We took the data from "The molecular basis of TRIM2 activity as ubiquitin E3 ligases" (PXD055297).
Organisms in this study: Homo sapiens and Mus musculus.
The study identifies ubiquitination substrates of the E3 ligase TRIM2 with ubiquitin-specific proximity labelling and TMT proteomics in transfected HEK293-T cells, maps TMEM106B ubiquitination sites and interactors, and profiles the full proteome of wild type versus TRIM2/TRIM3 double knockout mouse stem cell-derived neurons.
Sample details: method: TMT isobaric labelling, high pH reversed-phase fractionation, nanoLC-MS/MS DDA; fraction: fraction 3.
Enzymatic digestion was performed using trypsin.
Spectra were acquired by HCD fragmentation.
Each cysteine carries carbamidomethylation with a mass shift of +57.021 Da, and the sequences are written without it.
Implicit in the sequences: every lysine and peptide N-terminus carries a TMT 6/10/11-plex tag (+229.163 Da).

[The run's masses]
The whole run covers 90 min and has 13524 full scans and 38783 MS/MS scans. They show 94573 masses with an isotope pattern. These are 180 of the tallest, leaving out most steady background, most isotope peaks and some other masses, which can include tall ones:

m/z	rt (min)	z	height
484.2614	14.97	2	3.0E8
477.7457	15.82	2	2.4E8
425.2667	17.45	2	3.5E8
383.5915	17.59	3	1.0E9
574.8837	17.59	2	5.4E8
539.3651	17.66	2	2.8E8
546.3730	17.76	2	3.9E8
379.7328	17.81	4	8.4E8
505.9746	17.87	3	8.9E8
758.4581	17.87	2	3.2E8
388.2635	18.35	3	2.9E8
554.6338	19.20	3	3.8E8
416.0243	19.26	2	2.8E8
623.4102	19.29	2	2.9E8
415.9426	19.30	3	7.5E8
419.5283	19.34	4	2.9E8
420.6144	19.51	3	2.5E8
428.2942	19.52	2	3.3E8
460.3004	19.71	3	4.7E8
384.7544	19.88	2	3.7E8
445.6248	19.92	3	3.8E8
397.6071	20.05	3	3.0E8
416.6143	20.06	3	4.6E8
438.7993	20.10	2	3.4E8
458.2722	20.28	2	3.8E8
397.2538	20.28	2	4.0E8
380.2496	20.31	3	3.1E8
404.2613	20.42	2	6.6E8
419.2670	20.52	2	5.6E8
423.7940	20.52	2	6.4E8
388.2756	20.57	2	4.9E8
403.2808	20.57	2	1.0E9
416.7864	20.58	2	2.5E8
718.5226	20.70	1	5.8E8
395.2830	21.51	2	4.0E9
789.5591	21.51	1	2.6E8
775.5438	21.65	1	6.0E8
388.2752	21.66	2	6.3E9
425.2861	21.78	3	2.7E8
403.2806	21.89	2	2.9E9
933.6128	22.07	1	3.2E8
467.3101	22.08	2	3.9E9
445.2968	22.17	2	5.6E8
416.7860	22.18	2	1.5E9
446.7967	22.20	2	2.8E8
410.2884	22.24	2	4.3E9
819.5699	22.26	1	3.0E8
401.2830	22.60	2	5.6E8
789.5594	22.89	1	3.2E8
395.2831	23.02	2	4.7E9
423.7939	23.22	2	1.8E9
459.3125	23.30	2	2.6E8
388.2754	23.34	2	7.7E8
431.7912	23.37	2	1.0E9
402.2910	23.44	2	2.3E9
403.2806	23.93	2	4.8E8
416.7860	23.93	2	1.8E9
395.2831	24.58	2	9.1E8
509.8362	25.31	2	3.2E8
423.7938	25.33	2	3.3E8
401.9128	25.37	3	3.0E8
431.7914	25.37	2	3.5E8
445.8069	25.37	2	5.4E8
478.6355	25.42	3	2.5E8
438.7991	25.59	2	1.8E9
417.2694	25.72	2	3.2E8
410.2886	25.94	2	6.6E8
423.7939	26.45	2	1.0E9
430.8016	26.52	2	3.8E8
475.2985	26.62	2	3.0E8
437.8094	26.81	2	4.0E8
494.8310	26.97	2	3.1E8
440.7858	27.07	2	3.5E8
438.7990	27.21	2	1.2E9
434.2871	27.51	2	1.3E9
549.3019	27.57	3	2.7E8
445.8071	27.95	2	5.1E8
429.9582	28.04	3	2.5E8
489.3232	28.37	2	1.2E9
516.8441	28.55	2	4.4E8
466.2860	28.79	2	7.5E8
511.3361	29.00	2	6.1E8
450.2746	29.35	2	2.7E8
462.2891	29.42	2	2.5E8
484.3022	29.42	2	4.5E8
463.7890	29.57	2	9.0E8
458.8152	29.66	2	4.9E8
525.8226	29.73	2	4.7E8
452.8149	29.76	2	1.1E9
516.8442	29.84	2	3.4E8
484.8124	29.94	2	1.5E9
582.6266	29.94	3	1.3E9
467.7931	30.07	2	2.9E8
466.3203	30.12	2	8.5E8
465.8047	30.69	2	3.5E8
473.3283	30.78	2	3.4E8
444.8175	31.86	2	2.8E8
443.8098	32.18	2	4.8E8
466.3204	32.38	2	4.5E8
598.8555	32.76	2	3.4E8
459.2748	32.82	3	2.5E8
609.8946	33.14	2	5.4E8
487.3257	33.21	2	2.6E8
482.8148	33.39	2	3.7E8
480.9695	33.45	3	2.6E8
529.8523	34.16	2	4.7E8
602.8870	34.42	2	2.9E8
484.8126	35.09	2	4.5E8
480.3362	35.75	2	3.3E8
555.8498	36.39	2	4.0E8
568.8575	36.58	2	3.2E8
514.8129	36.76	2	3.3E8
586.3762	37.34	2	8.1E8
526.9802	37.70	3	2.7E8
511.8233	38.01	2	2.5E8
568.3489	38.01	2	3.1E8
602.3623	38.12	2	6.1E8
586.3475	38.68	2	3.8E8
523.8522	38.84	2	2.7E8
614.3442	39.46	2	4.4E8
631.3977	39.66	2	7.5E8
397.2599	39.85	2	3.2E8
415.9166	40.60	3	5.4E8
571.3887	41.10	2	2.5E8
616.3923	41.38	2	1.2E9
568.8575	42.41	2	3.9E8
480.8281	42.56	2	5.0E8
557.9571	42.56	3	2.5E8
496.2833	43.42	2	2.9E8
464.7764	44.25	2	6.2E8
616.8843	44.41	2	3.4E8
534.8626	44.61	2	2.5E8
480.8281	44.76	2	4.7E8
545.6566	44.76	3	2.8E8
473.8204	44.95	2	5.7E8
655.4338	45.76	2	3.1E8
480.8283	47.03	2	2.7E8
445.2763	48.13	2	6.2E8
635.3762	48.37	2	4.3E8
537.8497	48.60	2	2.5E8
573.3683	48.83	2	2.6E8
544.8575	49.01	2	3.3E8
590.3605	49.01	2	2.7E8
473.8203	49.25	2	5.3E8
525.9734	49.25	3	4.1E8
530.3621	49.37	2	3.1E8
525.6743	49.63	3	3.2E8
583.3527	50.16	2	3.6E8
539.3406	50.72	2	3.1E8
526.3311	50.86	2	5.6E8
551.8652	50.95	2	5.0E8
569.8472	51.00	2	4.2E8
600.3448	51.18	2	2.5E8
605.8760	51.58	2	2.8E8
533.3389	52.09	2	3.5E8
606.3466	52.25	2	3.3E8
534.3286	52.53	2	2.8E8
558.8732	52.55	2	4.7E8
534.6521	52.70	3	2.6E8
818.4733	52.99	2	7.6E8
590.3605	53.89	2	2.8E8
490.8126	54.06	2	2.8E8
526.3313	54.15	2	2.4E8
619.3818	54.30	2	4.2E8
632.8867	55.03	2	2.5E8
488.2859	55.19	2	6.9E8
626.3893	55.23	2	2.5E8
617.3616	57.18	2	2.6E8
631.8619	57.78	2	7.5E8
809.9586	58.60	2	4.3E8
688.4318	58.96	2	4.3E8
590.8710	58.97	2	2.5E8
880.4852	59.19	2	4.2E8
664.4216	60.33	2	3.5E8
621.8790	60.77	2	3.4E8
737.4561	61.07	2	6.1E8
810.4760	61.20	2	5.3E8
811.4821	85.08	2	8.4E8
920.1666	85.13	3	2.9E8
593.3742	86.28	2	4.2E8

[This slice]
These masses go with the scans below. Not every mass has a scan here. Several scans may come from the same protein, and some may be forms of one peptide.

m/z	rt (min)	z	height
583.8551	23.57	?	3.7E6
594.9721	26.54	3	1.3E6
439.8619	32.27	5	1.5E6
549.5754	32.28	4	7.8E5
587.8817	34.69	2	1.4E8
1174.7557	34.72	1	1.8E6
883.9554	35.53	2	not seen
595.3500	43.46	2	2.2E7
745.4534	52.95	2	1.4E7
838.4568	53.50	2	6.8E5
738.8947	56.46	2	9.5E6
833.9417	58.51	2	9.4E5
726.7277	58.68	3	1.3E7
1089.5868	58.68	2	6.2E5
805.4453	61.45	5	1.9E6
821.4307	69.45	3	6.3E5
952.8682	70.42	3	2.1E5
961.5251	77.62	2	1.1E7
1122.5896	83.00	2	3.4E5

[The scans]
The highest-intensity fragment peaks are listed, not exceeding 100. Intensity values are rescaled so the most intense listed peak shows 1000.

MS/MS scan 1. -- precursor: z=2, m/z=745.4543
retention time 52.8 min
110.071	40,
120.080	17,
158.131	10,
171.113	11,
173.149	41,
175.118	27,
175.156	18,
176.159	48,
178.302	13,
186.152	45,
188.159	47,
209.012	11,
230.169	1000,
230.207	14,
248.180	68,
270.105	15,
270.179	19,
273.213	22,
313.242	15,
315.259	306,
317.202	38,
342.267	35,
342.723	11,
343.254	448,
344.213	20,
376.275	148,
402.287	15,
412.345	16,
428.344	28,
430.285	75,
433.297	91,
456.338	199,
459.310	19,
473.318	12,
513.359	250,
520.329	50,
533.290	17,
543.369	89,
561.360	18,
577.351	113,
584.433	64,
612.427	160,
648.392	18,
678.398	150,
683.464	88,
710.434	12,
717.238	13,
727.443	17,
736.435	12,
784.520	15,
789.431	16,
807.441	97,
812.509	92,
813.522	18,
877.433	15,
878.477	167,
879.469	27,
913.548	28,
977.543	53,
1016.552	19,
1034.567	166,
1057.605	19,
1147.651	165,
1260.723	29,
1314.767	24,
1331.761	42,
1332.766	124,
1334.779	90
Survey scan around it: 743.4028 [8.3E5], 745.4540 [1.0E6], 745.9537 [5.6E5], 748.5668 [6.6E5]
Hits:
1. IIGVAETGSGK: near certain
Annotated peaks:
376.275: y1
433.297: y2
520.329: y3
577.351: y4
678.398: y5
807.441: y6
878.477: y7
977.543: y8
1034.567: y9
1147.651: y10
343.254: b1
456.338: b2
513.359: b3
612.427: b4
683.464: b5
812.509: b6
913.548: b7
1057.605: b9
789.431: y6-H2O
1016.552: y9-H2O
315.259: a1
428.344: a2
584.433: a4
171.113: IG internal
270.179: IGV internal
230.169: intact tag

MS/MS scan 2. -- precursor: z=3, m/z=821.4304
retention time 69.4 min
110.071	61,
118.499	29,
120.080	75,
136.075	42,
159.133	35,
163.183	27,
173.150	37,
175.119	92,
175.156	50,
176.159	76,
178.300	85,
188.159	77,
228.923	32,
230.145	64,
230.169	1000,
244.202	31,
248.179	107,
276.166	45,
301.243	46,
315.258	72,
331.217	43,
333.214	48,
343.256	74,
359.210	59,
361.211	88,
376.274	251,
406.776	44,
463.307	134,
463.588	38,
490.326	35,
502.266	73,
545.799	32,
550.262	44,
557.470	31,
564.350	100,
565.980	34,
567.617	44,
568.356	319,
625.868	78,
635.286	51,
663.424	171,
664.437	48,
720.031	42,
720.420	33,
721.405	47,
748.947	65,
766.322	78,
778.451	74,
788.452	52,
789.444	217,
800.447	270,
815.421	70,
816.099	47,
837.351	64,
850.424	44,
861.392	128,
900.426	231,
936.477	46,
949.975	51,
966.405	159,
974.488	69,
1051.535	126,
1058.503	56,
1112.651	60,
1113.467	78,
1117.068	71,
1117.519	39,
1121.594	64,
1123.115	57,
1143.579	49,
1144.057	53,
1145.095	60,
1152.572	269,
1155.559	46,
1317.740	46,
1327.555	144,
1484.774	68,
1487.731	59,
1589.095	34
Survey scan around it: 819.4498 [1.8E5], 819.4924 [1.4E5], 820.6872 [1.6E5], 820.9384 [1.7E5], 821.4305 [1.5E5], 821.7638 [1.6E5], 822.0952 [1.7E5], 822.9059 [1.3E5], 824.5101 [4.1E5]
Hits:
1. MGCGMAEFVDKDVTSK: near certain
Annotated peaks:
376.274: y1
463.307: y2
564.350: y3
663.424: y4
778.451: y5
568.356: y6++
625.868: y7++
748.947: y9++
1051.535: y15++
361.211: b1
635.286: b4
766.322: b5
837.351: b6
966.405: b7
1113.467: b8
1327.555: b10
900.426: b12++
949.975: b13++
333.214: a1
550.262: a3
815.421: prec-H2O+++
120.080: immonium F
230.169: intact tag

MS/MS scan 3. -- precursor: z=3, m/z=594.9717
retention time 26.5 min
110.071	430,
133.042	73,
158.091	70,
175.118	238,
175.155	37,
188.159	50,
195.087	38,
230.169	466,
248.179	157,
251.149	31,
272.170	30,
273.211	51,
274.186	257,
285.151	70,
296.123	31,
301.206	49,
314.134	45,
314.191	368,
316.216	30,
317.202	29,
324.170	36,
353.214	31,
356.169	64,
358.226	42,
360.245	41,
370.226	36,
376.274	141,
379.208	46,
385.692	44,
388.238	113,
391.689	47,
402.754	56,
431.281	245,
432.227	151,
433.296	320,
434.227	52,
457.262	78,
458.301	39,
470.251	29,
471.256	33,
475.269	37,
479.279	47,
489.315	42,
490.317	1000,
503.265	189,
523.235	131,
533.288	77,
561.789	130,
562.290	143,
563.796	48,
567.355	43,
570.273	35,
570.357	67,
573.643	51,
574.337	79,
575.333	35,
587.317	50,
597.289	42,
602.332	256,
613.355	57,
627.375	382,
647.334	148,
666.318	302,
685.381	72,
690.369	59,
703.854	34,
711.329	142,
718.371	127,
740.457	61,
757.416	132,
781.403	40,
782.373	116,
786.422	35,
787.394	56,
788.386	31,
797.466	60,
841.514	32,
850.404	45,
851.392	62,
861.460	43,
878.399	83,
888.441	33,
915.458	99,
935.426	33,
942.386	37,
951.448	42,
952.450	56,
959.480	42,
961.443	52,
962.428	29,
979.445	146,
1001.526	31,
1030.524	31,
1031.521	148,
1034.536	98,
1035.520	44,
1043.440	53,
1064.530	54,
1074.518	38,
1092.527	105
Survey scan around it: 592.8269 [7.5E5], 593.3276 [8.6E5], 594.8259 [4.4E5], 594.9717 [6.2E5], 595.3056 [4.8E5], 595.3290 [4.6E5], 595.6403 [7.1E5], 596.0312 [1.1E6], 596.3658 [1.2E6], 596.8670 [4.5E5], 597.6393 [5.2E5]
Hits:
1. M[Oxidation]GYNACTLHGGK: near certain
Annotated peaks:
376.274: y1
433.296: y2
490.317: y3
627.375: y4
314.191: y4++
740.457: y5
841.514: y6
1001.526: y7
703.854: y11++
434.227: b2
597.289: b3
711.329: b4
782.373: b5
1043.440: b7
370.226: b2-CH4SO
533.288: b3-CH4SO
647.334: b4-CH4SO
718.371: b5-CH4SO
878.399: b6-CH4SO
979.445: b7-CH4SO
1092.527: b8-CH4SO
110.071: immonium H
133.042: immonium C(cam)
230.169: intact tag

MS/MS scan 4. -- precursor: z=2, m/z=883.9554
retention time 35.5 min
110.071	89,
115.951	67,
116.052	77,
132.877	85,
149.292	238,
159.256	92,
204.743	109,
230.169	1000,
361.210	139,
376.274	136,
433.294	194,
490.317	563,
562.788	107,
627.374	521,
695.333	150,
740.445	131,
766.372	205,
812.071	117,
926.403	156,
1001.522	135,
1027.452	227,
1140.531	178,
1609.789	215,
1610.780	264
Against scan 3, the neutral mass is about 16.00 Da lighter. Recurring here: scan 3's y1, y2, y3 and y4. Shifted by that mass: that scan's b4 to 695.333, b5 to 766.372, b7 to 1027.452.
Hits:
1. MGYNACTLHGGK: near certain
Annotated peaks:
376.274: y1
433.294: y2
490.317: y3
627.374: y4
361.210: b1
695.333: b4
766.372: b5
926.403: b6
1027.452: b7
1140.531: b8
110.071: immonium H
230.169: intact tag

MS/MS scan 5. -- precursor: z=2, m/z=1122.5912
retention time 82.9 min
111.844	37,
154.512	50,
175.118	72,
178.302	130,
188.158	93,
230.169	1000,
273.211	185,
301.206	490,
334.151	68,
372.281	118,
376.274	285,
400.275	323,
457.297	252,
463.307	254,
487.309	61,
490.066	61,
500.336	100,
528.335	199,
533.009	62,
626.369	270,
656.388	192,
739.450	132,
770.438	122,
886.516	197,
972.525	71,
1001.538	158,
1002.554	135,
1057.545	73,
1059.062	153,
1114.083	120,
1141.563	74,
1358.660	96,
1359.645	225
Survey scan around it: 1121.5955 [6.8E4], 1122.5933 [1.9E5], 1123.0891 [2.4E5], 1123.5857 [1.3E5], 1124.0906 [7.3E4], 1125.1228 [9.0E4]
Hits:
1. AVGAQNTEGWDFLYSK: near certain
Annotated peaks:
376.274: y1
463.307: y2
626.369: y3
739.450: y4
886.516: y5
1001.538: y6
301.206: b1
400.275: b2
457.297: b3
528.335: b4
656.388: b5
770.438: b6
1057.545: b9
1358.660: b11
273.211: a1
372.281: a2
500.336: a4
1114.083: prec-NH3++
230.169: intact tag

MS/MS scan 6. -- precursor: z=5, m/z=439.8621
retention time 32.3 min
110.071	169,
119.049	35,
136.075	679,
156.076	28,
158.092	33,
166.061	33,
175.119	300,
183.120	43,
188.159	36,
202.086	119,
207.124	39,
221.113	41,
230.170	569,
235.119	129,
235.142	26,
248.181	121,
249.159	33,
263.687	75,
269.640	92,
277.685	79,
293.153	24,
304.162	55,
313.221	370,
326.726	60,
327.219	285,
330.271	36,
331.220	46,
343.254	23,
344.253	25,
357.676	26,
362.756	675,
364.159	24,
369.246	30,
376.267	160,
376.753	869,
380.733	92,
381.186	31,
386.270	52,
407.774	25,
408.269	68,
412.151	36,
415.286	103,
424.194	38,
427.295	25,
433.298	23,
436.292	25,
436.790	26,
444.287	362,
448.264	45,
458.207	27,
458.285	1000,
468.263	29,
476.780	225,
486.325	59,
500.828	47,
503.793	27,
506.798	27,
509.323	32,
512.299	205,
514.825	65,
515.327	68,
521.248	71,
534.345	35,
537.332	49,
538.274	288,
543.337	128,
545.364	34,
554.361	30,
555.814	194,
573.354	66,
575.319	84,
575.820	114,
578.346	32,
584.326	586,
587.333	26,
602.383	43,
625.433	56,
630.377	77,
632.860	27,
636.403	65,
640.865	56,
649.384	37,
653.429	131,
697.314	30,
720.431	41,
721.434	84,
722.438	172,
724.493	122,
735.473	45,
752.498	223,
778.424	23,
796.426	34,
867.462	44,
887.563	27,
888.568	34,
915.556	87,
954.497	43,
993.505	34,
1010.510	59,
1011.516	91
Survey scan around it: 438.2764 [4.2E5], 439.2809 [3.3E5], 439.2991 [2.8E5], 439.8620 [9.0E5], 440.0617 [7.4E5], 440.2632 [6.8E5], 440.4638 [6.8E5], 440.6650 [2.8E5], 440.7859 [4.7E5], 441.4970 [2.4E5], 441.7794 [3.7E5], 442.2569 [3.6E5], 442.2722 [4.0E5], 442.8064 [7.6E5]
Hits:
1. RPAVVYIGSAGKPHER: near certain
Annotated peaks:
175.119: y1
304.162: y2
221.113: y3++
538.274: y4
269.640: y4++
476.780: y6++
512.299: y7++
555.814: y8++
584.326: y9++
640.865: y10++
386.270: b1
554.361: b3
277.685: b3++
653.429: b4
327.219: b4++
752.498: b5
376.753: b5++
915.556: b6
458.285: b6++
514.825: b7++
543.337: b8++
158.092: y1-NH3
424.194: y3-NH3
521.248: y4-NH3
468.263: y6-NH3++
575.319: y9-H2O++
537.332: b3-NH3
636.403: b4-NH3
735.473: b5-NH3
625.433: a4
887.563: a6
207.124: PH-CO internal
235.119: PH internal
364.159: PHE internal
415.286: GK internal
486.325: AGK internal
573.354: SAGK internal
110.071: immonium H
136.075: immonium Y
230.170: intact tag
515.327: b7++ 13C
575.820: y9-H2O++ 13C

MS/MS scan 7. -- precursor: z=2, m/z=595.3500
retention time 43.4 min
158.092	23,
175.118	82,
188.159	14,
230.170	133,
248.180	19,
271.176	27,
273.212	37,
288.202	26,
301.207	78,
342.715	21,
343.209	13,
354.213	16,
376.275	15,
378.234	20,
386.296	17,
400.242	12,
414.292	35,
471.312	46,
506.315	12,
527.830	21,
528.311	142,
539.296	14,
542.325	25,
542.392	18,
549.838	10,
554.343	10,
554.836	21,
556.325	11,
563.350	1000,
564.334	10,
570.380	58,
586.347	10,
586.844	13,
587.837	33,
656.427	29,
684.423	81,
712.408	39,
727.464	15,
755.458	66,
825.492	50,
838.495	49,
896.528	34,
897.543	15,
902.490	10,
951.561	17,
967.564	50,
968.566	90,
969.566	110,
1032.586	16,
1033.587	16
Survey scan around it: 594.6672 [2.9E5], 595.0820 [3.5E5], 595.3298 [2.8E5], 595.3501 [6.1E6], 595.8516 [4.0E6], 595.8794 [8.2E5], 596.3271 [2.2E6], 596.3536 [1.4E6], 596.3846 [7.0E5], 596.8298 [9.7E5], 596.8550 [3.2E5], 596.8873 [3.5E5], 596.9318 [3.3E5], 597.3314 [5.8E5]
Hits:
1. ALGVNAM[Oxidation]LR: near certain
Annotated peaks:
175.118: y1
288.202: y2
301.207: b1
414.292: b2
471.312: b3
570.380: b4
684.423: b5
755.458: b6
902.490: b7
158.092: y1-NH3
271.176: y2-NH3
712.408: y7-CH4SO
825.492: y8-CH4SO
838.495: b7-CH4SO
273.212: a1
386.296: a2
656.427: a5
727.464: a6
563.350: prec-CH4SO++
586.347: prec-H2O++
230.170: intact tag
586.844: prec-H2O++ 13C

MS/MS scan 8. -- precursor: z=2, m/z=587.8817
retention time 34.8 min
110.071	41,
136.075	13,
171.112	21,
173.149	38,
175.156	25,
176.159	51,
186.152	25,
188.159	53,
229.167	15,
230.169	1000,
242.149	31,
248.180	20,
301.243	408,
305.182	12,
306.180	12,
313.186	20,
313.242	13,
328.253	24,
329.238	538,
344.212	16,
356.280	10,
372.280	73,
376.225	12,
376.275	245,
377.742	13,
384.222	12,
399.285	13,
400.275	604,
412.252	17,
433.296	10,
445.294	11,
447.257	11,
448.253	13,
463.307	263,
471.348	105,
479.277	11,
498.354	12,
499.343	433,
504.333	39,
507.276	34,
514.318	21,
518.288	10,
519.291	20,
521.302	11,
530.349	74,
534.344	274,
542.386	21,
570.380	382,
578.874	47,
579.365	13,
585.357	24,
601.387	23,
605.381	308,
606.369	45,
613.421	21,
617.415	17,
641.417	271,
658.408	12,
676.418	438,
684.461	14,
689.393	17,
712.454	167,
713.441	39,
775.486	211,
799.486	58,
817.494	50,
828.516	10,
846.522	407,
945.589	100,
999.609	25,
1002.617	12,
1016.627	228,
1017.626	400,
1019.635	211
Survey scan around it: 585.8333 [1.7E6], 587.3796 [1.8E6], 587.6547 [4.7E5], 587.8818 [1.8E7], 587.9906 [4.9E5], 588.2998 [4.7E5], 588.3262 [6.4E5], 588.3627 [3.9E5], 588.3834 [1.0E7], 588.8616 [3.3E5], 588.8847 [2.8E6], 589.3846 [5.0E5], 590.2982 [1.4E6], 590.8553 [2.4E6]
Hits:
1. VAVAAASK: near certain
Annotated peaks:
376.275: y1
463.307: y2
534.344: y3
605.381: y4
676.418: y5
775.486: y6
846.522: y7
329.238: b1
400.275: b2
499.343: b3
570.380: b4
641.417: b5
712.454: b6
799.486: b7
445.294: y2-H2O
658.408: y5-H2O
828.516: y7-H2O
301.243: a1
372.280: a2
471.348: a3
542.386: a4
613.421: a5
684.461: a6
578.874: prec-H2O++
579.365: prec-NH3++
171.112: AV internal
242.149: AVA internal
313.186: AVAA internal
230.169: intact tag

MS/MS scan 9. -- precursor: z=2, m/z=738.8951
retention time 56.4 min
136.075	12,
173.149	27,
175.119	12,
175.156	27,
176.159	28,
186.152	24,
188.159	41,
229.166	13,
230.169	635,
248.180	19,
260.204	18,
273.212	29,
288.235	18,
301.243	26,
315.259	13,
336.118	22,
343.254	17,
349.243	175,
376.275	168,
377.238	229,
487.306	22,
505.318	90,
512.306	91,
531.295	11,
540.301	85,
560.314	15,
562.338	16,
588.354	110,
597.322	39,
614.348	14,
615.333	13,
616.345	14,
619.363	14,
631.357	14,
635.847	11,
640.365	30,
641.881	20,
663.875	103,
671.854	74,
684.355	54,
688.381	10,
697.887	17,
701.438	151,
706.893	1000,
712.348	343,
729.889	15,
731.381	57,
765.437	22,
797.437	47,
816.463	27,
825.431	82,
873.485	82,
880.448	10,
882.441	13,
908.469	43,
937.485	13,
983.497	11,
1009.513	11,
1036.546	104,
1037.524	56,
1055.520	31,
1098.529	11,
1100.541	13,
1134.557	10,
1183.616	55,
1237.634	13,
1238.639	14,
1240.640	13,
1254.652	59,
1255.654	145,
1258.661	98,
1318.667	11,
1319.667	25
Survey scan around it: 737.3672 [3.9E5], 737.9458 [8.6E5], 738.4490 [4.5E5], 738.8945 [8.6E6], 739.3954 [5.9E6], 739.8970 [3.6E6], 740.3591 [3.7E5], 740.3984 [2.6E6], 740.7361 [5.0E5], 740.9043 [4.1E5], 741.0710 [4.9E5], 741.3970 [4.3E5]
Hits:
1. FYGDLM[Oxidation]EK: near certain
Annotated peaks:
376.275: y1
505.318: y2
765.437: y4
937.485: y6
1100.541: y7
377.238: b1
540.301: b2
597.322: b3
712.348: b4
825.431: b5
487.306: y2-H2O
588.354: y3-CH4SO
701.438: y4-CH4SO
816.463: y5-CH4SO
873.485: y6-CH4SO
1036.546: y7-CH4SO
908.469: b6-CH4SO
349.243: a1
512.306: a2
684.355: a4
797.437: a5
706.893: prec-CH4SO++
729.889: prec-H2O++
336.118: YGD internal
136.075: immonium Y
230.169: intact tag

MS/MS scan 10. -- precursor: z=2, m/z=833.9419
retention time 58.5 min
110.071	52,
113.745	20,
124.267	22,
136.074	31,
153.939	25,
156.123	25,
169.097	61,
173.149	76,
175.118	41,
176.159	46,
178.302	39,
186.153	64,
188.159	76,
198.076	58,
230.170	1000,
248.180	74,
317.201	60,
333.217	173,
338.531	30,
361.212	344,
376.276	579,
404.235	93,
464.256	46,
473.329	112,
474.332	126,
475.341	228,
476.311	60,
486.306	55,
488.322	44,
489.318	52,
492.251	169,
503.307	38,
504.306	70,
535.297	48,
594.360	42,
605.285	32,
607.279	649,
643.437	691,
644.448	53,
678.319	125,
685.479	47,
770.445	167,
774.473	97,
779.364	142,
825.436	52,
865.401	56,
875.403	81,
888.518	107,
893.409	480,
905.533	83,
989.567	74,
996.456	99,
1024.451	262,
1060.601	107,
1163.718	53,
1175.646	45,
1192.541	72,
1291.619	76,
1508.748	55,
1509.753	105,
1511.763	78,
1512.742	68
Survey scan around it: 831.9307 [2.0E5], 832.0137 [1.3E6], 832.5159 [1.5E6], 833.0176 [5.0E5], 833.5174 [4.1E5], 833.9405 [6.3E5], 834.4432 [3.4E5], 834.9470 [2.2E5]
Hits:
1. MMDATNMPAVK: near certain
Annotated peaks:
376.276: y1
475.341: y2
643.437: y4
774.473: y5
888.518: y6
989.567: y7
1060.601: y8
1175.646: y9
361.212: b1
492.251: b2
607.279: b3
678.319: b4
779.364: b5
893.409: b6
1024.451: b7
1192.541: b9
1291.619: b10
875.403: b6-H2O
333.217: a1
464.256: a2
996.456: a7
825.436: prec-NH3++
169.097: PA internal
230.170: intact tag

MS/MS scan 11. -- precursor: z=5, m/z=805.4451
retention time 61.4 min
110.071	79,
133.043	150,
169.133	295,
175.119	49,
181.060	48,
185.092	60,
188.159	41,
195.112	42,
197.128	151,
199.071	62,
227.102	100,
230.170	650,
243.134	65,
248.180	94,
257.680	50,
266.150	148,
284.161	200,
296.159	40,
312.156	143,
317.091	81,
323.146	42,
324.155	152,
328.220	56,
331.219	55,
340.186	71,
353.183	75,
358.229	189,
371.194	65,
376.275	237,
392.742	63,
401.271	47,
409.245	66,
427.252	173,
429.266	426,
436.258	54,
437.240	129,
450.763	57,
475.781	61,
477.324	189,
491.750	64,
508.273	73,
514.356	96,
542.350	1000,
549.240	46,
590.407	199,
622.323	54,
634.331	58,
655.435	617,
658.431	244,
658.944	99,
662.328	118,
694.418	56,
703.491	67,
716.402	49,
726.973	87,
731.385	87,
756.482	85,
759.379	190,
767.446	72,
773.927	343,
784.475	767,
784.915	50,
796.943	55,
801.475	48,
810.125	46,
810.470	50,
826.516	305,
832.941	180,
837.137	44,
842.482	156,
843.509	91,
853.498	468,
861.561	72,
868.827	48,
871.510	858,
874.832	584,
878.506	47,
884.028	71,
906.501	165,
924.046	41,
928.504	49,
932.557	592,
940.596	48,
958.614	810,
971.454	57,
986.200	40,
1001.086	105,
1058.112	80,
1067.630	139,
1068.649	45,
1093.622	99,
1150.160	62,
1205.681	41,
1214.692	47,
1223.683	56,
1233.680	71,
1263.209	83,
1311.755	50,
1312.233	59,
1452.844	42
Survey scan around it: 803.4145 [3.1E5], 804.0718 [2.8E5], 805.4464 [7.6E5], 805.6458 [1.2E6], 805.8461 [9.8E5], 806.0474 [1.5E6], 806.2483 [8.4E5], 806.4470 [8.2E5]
Hits:
1. QAILESPVSSCPPELANHPDAQHKPGTILTK: near certain
Annotated peaks:
376.275: y1
477.324: y2
590.407: y3
703.491: y4
861.561: y6
958.614: y7
726.973: y9++
826.516: y11++
884.028: y12++
932.557: y13++
1001.086: y14++
1058.112: y15++
1093.622: y16++
1150.160: y17++
1214.692: y18++
810.125: y18+++
1263.209: y19++
842.482: y19+++
874.832: y20+++
986.200: y23+++
358.229: b1
429.266: b2
542.350: b3
655.435: b4
784.475: b5
871.510: b6
1067.630: b8
940.596: y7-H2O
924.046: y13-NH3++
1205.681: y18-H2O++
767.446: b5-NH3
853.498: b6-H2O
1223.683: b10-H2O
401.271: a2
514.356: a3
756.482: a5
843.509: a6
169.133: PV-CO internal
185.092: SP internal
195.112: PP internal
197.128: PV internal
227.102: PE internal
243.134: LE internal
266.150: SPV-H2O internal
284.161: SPV internal
323.146: ANH internal
324.155: PPE internal
328.220: TIL internal
340.186: PEL internal
371.194: SPVS internal
427.252: AILE internal
437.240: PPEL internal
508.273: PPELA internal
549.240: PDAQH internal
622.323: PPELAN internal
662.328: PELANH internal
694.418: AQHK internal
906.501: PDAQHK internal
110.071: immonium H
133.043: immonium C(cam)
230.170: intact tag

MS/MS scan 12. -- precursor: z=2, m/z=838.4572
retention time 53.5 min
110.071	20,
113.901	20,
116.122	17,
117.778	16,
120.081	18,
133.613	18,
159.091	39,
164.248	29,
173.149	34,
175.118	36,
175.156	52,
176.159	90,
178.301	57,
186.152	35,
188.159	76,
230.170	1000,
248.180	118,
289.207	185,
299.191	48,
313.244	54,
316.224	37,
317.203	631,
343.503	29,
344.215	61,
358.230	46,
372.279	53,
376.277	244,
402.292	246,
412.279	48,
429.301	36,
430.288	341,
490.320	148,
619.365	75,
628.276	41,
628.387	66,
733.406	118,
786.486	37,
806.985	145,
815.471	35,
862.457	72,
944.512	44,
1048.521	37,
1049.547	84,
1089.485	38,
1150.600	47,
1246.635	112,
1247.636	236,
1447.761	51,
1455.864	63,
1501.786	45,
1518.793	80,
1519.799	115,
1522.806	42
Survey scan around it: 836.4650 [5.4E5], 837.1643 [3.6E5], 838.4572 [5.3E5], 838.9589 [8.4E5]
Hits:
1. SLPTWENENK: near certain
Annotated peaks:
376.277: y1
490.320: y2
619.365: y3
733.406: y4
862.457: y5
1048.521: y6
1246.635: y8
317.203: b1
430.288: b2
628.387: b4
412.279: b2-H2O
289.207: a1
402.292: a2
628.276: PTWEN internal
159.091: immonium W
230.170: intact tag

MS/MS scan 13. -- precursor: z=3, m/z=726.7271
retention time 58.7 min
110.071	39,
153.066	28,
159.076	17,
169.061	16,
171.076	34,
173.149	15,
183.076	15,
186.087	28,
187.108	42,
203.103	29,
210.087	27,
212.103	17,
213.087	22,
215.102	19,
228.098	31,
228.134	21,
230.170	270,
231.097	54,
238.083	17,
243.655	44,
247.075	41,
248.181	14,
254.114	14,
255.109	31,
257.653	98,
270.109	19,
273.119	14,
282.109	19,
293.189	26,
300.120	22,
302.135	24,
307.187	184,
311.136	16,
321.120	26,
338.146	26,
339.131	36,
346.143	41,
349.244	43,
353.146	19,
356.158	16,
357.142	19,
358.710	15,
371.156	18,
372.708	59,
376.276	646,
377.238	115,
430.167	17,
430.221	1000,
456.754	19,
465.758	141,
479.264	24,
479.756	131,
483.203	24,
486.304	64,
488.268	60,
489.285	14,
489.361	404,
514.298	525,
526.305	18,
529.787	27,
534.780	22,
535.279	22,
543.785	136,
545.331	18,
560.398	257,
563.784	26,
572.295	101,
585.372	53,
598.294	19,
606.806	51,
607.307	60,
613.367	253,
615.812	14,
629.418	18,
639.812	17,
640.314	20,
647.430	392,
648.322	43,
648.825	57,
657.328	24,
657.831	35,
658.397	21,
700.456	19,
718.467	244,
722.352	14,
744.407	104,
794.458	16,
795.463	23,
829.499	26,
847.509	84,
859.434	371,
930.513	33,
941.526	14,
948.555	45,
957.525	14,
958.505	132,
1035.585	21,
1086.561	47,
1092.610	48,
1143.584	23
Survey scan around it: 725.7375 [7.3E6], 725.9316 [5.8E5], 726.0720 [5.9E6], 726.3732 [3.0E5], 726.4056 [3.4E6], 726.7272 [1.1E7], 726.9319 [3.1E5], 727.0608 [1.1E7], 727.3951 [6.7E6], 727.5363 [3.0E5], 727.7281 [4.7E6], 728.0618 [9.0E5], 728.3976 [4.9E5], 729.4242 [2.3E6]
Hits:
1. FHVMDVQGSTEASAIK: near certain
Annotated peaks:
376.276: y1
489.361: y2
560.398: y3
647.430: y4
718.467: y5
847.509: y6
948.555: y7
1035.585: y8
1092.610: y9
377.238: b1
514.298: b2
257.653: b2++
613.367: b3
307.187: b3++
744.407: b4
372.708: b4++
859.434: b5
430.221: b5++
958.505: b6
479.756: b6++
1086.561: b7
543.785: b7++
1143.584: b8
572.295: b8++
615.812: b9++
629.418: y4-H2O
700.456: y5-H2O
829.499: y6-H2O
534.780: b7-H2O++
563.784: b8-NH3++
606.806: b9-H2O++
657.328: b10-H2O++
349.244: a1
486.304: a2
585.372: a3
930.513: a6
159.076: AS internal
186.087: QG internal
187.108: DV-CO internal
203.103: TE-CO internal
213.087: TE-H2O internal
215.102: DV internal
228.134: VQ internal
231.097: TE internal
247.075: MD internal
255.109: QGS-H2O internal
273.119: QGS internal
302.135: TEA internal
346.143: VMD internal
483.203: HVMD internal
110.071: immonium H
230.170: intact tag
535.279: b7-H2O++ 13C
607.307: b9-H2O++ 13C
657.831: b10-H2O++ 13C

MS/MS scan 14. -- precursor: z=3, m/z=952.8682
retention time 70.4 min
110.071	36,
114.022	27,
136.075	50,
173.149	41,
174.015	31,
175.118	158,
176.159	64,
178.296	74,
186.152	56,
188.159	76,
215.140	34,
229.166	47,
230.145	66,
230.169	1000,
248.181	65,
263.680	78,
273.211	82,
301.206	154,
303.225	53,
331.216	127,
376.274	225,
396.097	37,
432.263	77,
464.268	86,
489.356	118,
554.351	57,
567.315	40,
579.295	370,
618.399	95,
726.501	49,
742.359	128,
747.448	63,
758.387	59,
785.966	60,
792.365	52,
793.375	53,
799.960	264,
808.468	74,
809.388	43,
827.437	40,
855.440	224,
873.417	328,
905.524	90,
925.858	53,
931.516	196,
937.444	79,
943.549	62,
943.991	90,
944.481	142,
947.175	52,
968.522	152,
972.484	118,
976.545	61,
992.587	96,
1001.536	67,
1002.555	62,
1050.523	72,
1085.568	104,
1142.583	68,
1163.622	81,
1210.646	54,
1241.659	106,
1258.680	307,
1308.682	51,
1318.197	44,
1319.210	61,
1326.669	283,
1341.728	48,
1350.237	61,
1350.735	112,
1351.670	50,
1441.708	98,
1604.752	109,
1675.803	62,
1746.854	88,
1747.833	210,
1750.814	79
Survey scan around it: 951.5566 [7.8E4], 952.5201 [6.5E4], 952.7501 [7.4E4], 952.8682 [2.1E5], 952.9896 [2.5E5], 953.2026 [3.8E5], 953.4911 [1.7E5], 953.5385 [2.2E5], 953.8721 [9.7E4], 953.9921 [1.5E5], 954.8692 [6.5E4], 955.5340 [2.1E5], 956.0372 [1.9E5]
Hits:
1. TTYYDVLGVKPNATQEELK: near certain
Annotated peaks:
376.274: y1
489.356: y2
618.399: y3
747.448: y4
976.545: y6
1258.680: y9
808.468: y10++
992.587: y14++
331.216: b1
432.263: b2
758.387: b4
873.417: b5
972.484: b6
1085.568: b7
1142.583: b8
1241.659: b9
799.960: b10++
303.225: a1
136.075: immonium Y
230.169: intact tag

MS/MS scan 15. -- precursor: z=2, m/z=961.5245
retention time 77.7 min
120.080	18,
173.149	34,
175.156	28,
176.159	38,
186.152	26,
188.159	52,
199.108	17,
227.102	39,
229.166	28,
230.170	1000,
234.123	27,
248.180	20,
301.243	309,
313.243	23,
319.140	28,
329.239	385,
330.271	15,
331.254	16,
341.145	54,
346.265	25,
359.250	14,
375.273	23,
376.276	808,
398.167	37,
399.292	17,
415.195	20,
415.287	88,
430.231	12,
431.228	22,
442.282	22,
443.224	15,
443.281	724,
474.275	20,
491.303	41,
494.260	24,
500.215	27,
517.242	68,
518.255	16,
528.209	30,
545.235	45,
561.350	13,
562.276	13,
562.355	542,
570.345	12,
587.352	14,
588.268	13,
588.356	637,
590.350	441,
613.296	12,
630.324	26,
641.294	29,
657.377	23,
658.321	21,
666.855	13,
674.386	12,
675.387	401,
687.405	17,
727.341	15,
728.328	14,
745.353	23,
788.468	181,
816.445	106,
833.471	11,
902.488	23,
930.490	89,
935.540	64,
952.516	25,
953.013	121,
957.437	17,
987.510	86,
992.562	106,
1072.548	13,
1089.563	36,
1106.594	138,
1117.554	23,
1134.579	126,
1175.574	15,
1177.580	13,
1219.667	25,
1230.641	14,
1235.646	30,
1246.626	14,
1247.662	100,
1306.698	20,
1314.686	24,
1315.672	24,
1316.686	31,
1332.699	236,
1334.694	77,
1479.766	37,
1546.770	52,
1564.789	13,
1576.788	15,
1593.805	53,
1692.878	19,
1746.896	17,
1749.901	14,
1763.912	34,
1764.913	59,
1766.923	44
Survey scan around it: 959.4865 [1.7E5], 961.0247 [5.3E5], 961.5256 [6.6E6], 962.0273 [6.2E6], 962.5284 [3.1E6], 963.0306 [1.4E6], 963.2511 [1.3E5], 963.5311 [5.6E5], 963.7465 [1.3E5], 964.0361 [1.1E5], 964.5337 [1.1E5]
Hits:
1. VNFPENGFLSPDK: near certain
Annotated peaks:
376.276: y1
491.303: y2
588.356: y3
675.387: y4
788.468: y5
935.540: y6
992.562: y7
1106.594: y8
1235.646: y9
1332.699: y10
666.855: y10++
1479.766: y11
1593.805: y12
329.239: b1
443.281: b2
590.350: b3
687.405: b4
816.445: b5
930.490: b6
987.510: b7
1134.579: b8
1247.662: b9
1334.694: b10
1546.770: b12
359.250: y1-NH3
474.275: y2-NH3
570.345: y3-H2O
657.377: y4-H2O
1314.686: y10-H2O
1315.672: y10-NH3
1576.788: y12-NH3
1117.554: b8-NH3
1230.641: b9-NH3
1316.686: b10-H2O
301.243: a1
415.287: a2
562.355: a3
902.488: a6
1219.667: a9
1306.698: a10
952.516: prec-H2O++
953.013: prec-NH3++
199.108: PE-CO internal
227.102: PE internal
319.140: NGF internal
341.145: PEN internal
398.167: PENG internal
545.235: PENGF internal
658.321: PENGFL internal
120.080: immonium F
230.170: intact tag

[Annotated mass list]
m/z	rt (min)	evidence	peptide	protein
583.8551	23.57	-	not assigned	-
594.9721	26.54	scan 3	M[Oxidation]GYNACTLHGGK	DDX23
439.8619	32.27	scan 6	RPAVVYIGSAGKPHER	DDX23
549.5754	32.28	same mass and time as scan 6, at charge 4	RPAVVYIGSAGKPHER	DDX23
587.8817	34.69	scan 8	VAVAAASK	Crabp1
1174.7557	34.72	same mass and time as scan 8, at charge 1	VAVAAASK	Crabp1
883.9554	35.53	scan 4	MGYNACTLHGGK	DDX23
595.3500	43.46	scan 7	ALGVNAM[Oxidation]LR	Crabp1
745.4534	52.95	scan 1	IIGVAETGSGK	DDX23
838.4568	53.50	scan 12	SLPTWENENK	Crabp1
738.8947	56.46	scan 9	FYGDLM[Oxidation]EK	DDX23
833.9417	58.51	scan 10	MMDATNMPAVK	Fdft1
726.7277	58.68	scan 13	FHVMDVQGSTEASAIK	Pdia4
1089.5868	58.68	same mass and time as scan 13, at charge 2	FHVMDVQGSTEASAIK	Pdia4
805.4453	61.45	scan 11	QAILESPVSSCPPELANHPDAQHKPGTILTK	DDX23
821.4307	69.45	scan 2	MGCGMAEFVDKDVTSK	Fdft1
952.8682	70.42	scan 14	TTYYDVLGVKPNATQEELK	Dnaja1
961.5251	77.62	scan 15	VNFPENGFLSPDK	Dnaja1
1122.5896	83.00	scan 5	AVGAQNTEGWDFLYSK	Erap1

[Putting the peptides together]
- Scans 1, 3, 4, 6, 9 and 11: 5 peptides of Probable ATP-dependent RNA helicase DDX23 (DDX23, Q9BUQ8, Homo sapiens). These scans cover residues 319-326, 431-441, 623-638, 687-698 and 781-811 of its 820 residues.
- Scans 2 and 10: 2 peptides of Squalene synthase (Fdft1, P53798). These scans cover residues 150-165 and 325-335 of its 416 residues.
- Scans 7, 8 and 12: 3 peptides of Cellular retinoic acid-binding protein 1 (Crabp1, P62965). These scans cover residues 22-30, 32-39 and 84-93 of its 137 residues.
- Scans 14 and 15: 2 peptides of DnaJ homolog subfamily A member 1 (Dnaja1, P63037). These scans cover residues 5-23 and 326-338 of its 397 residues.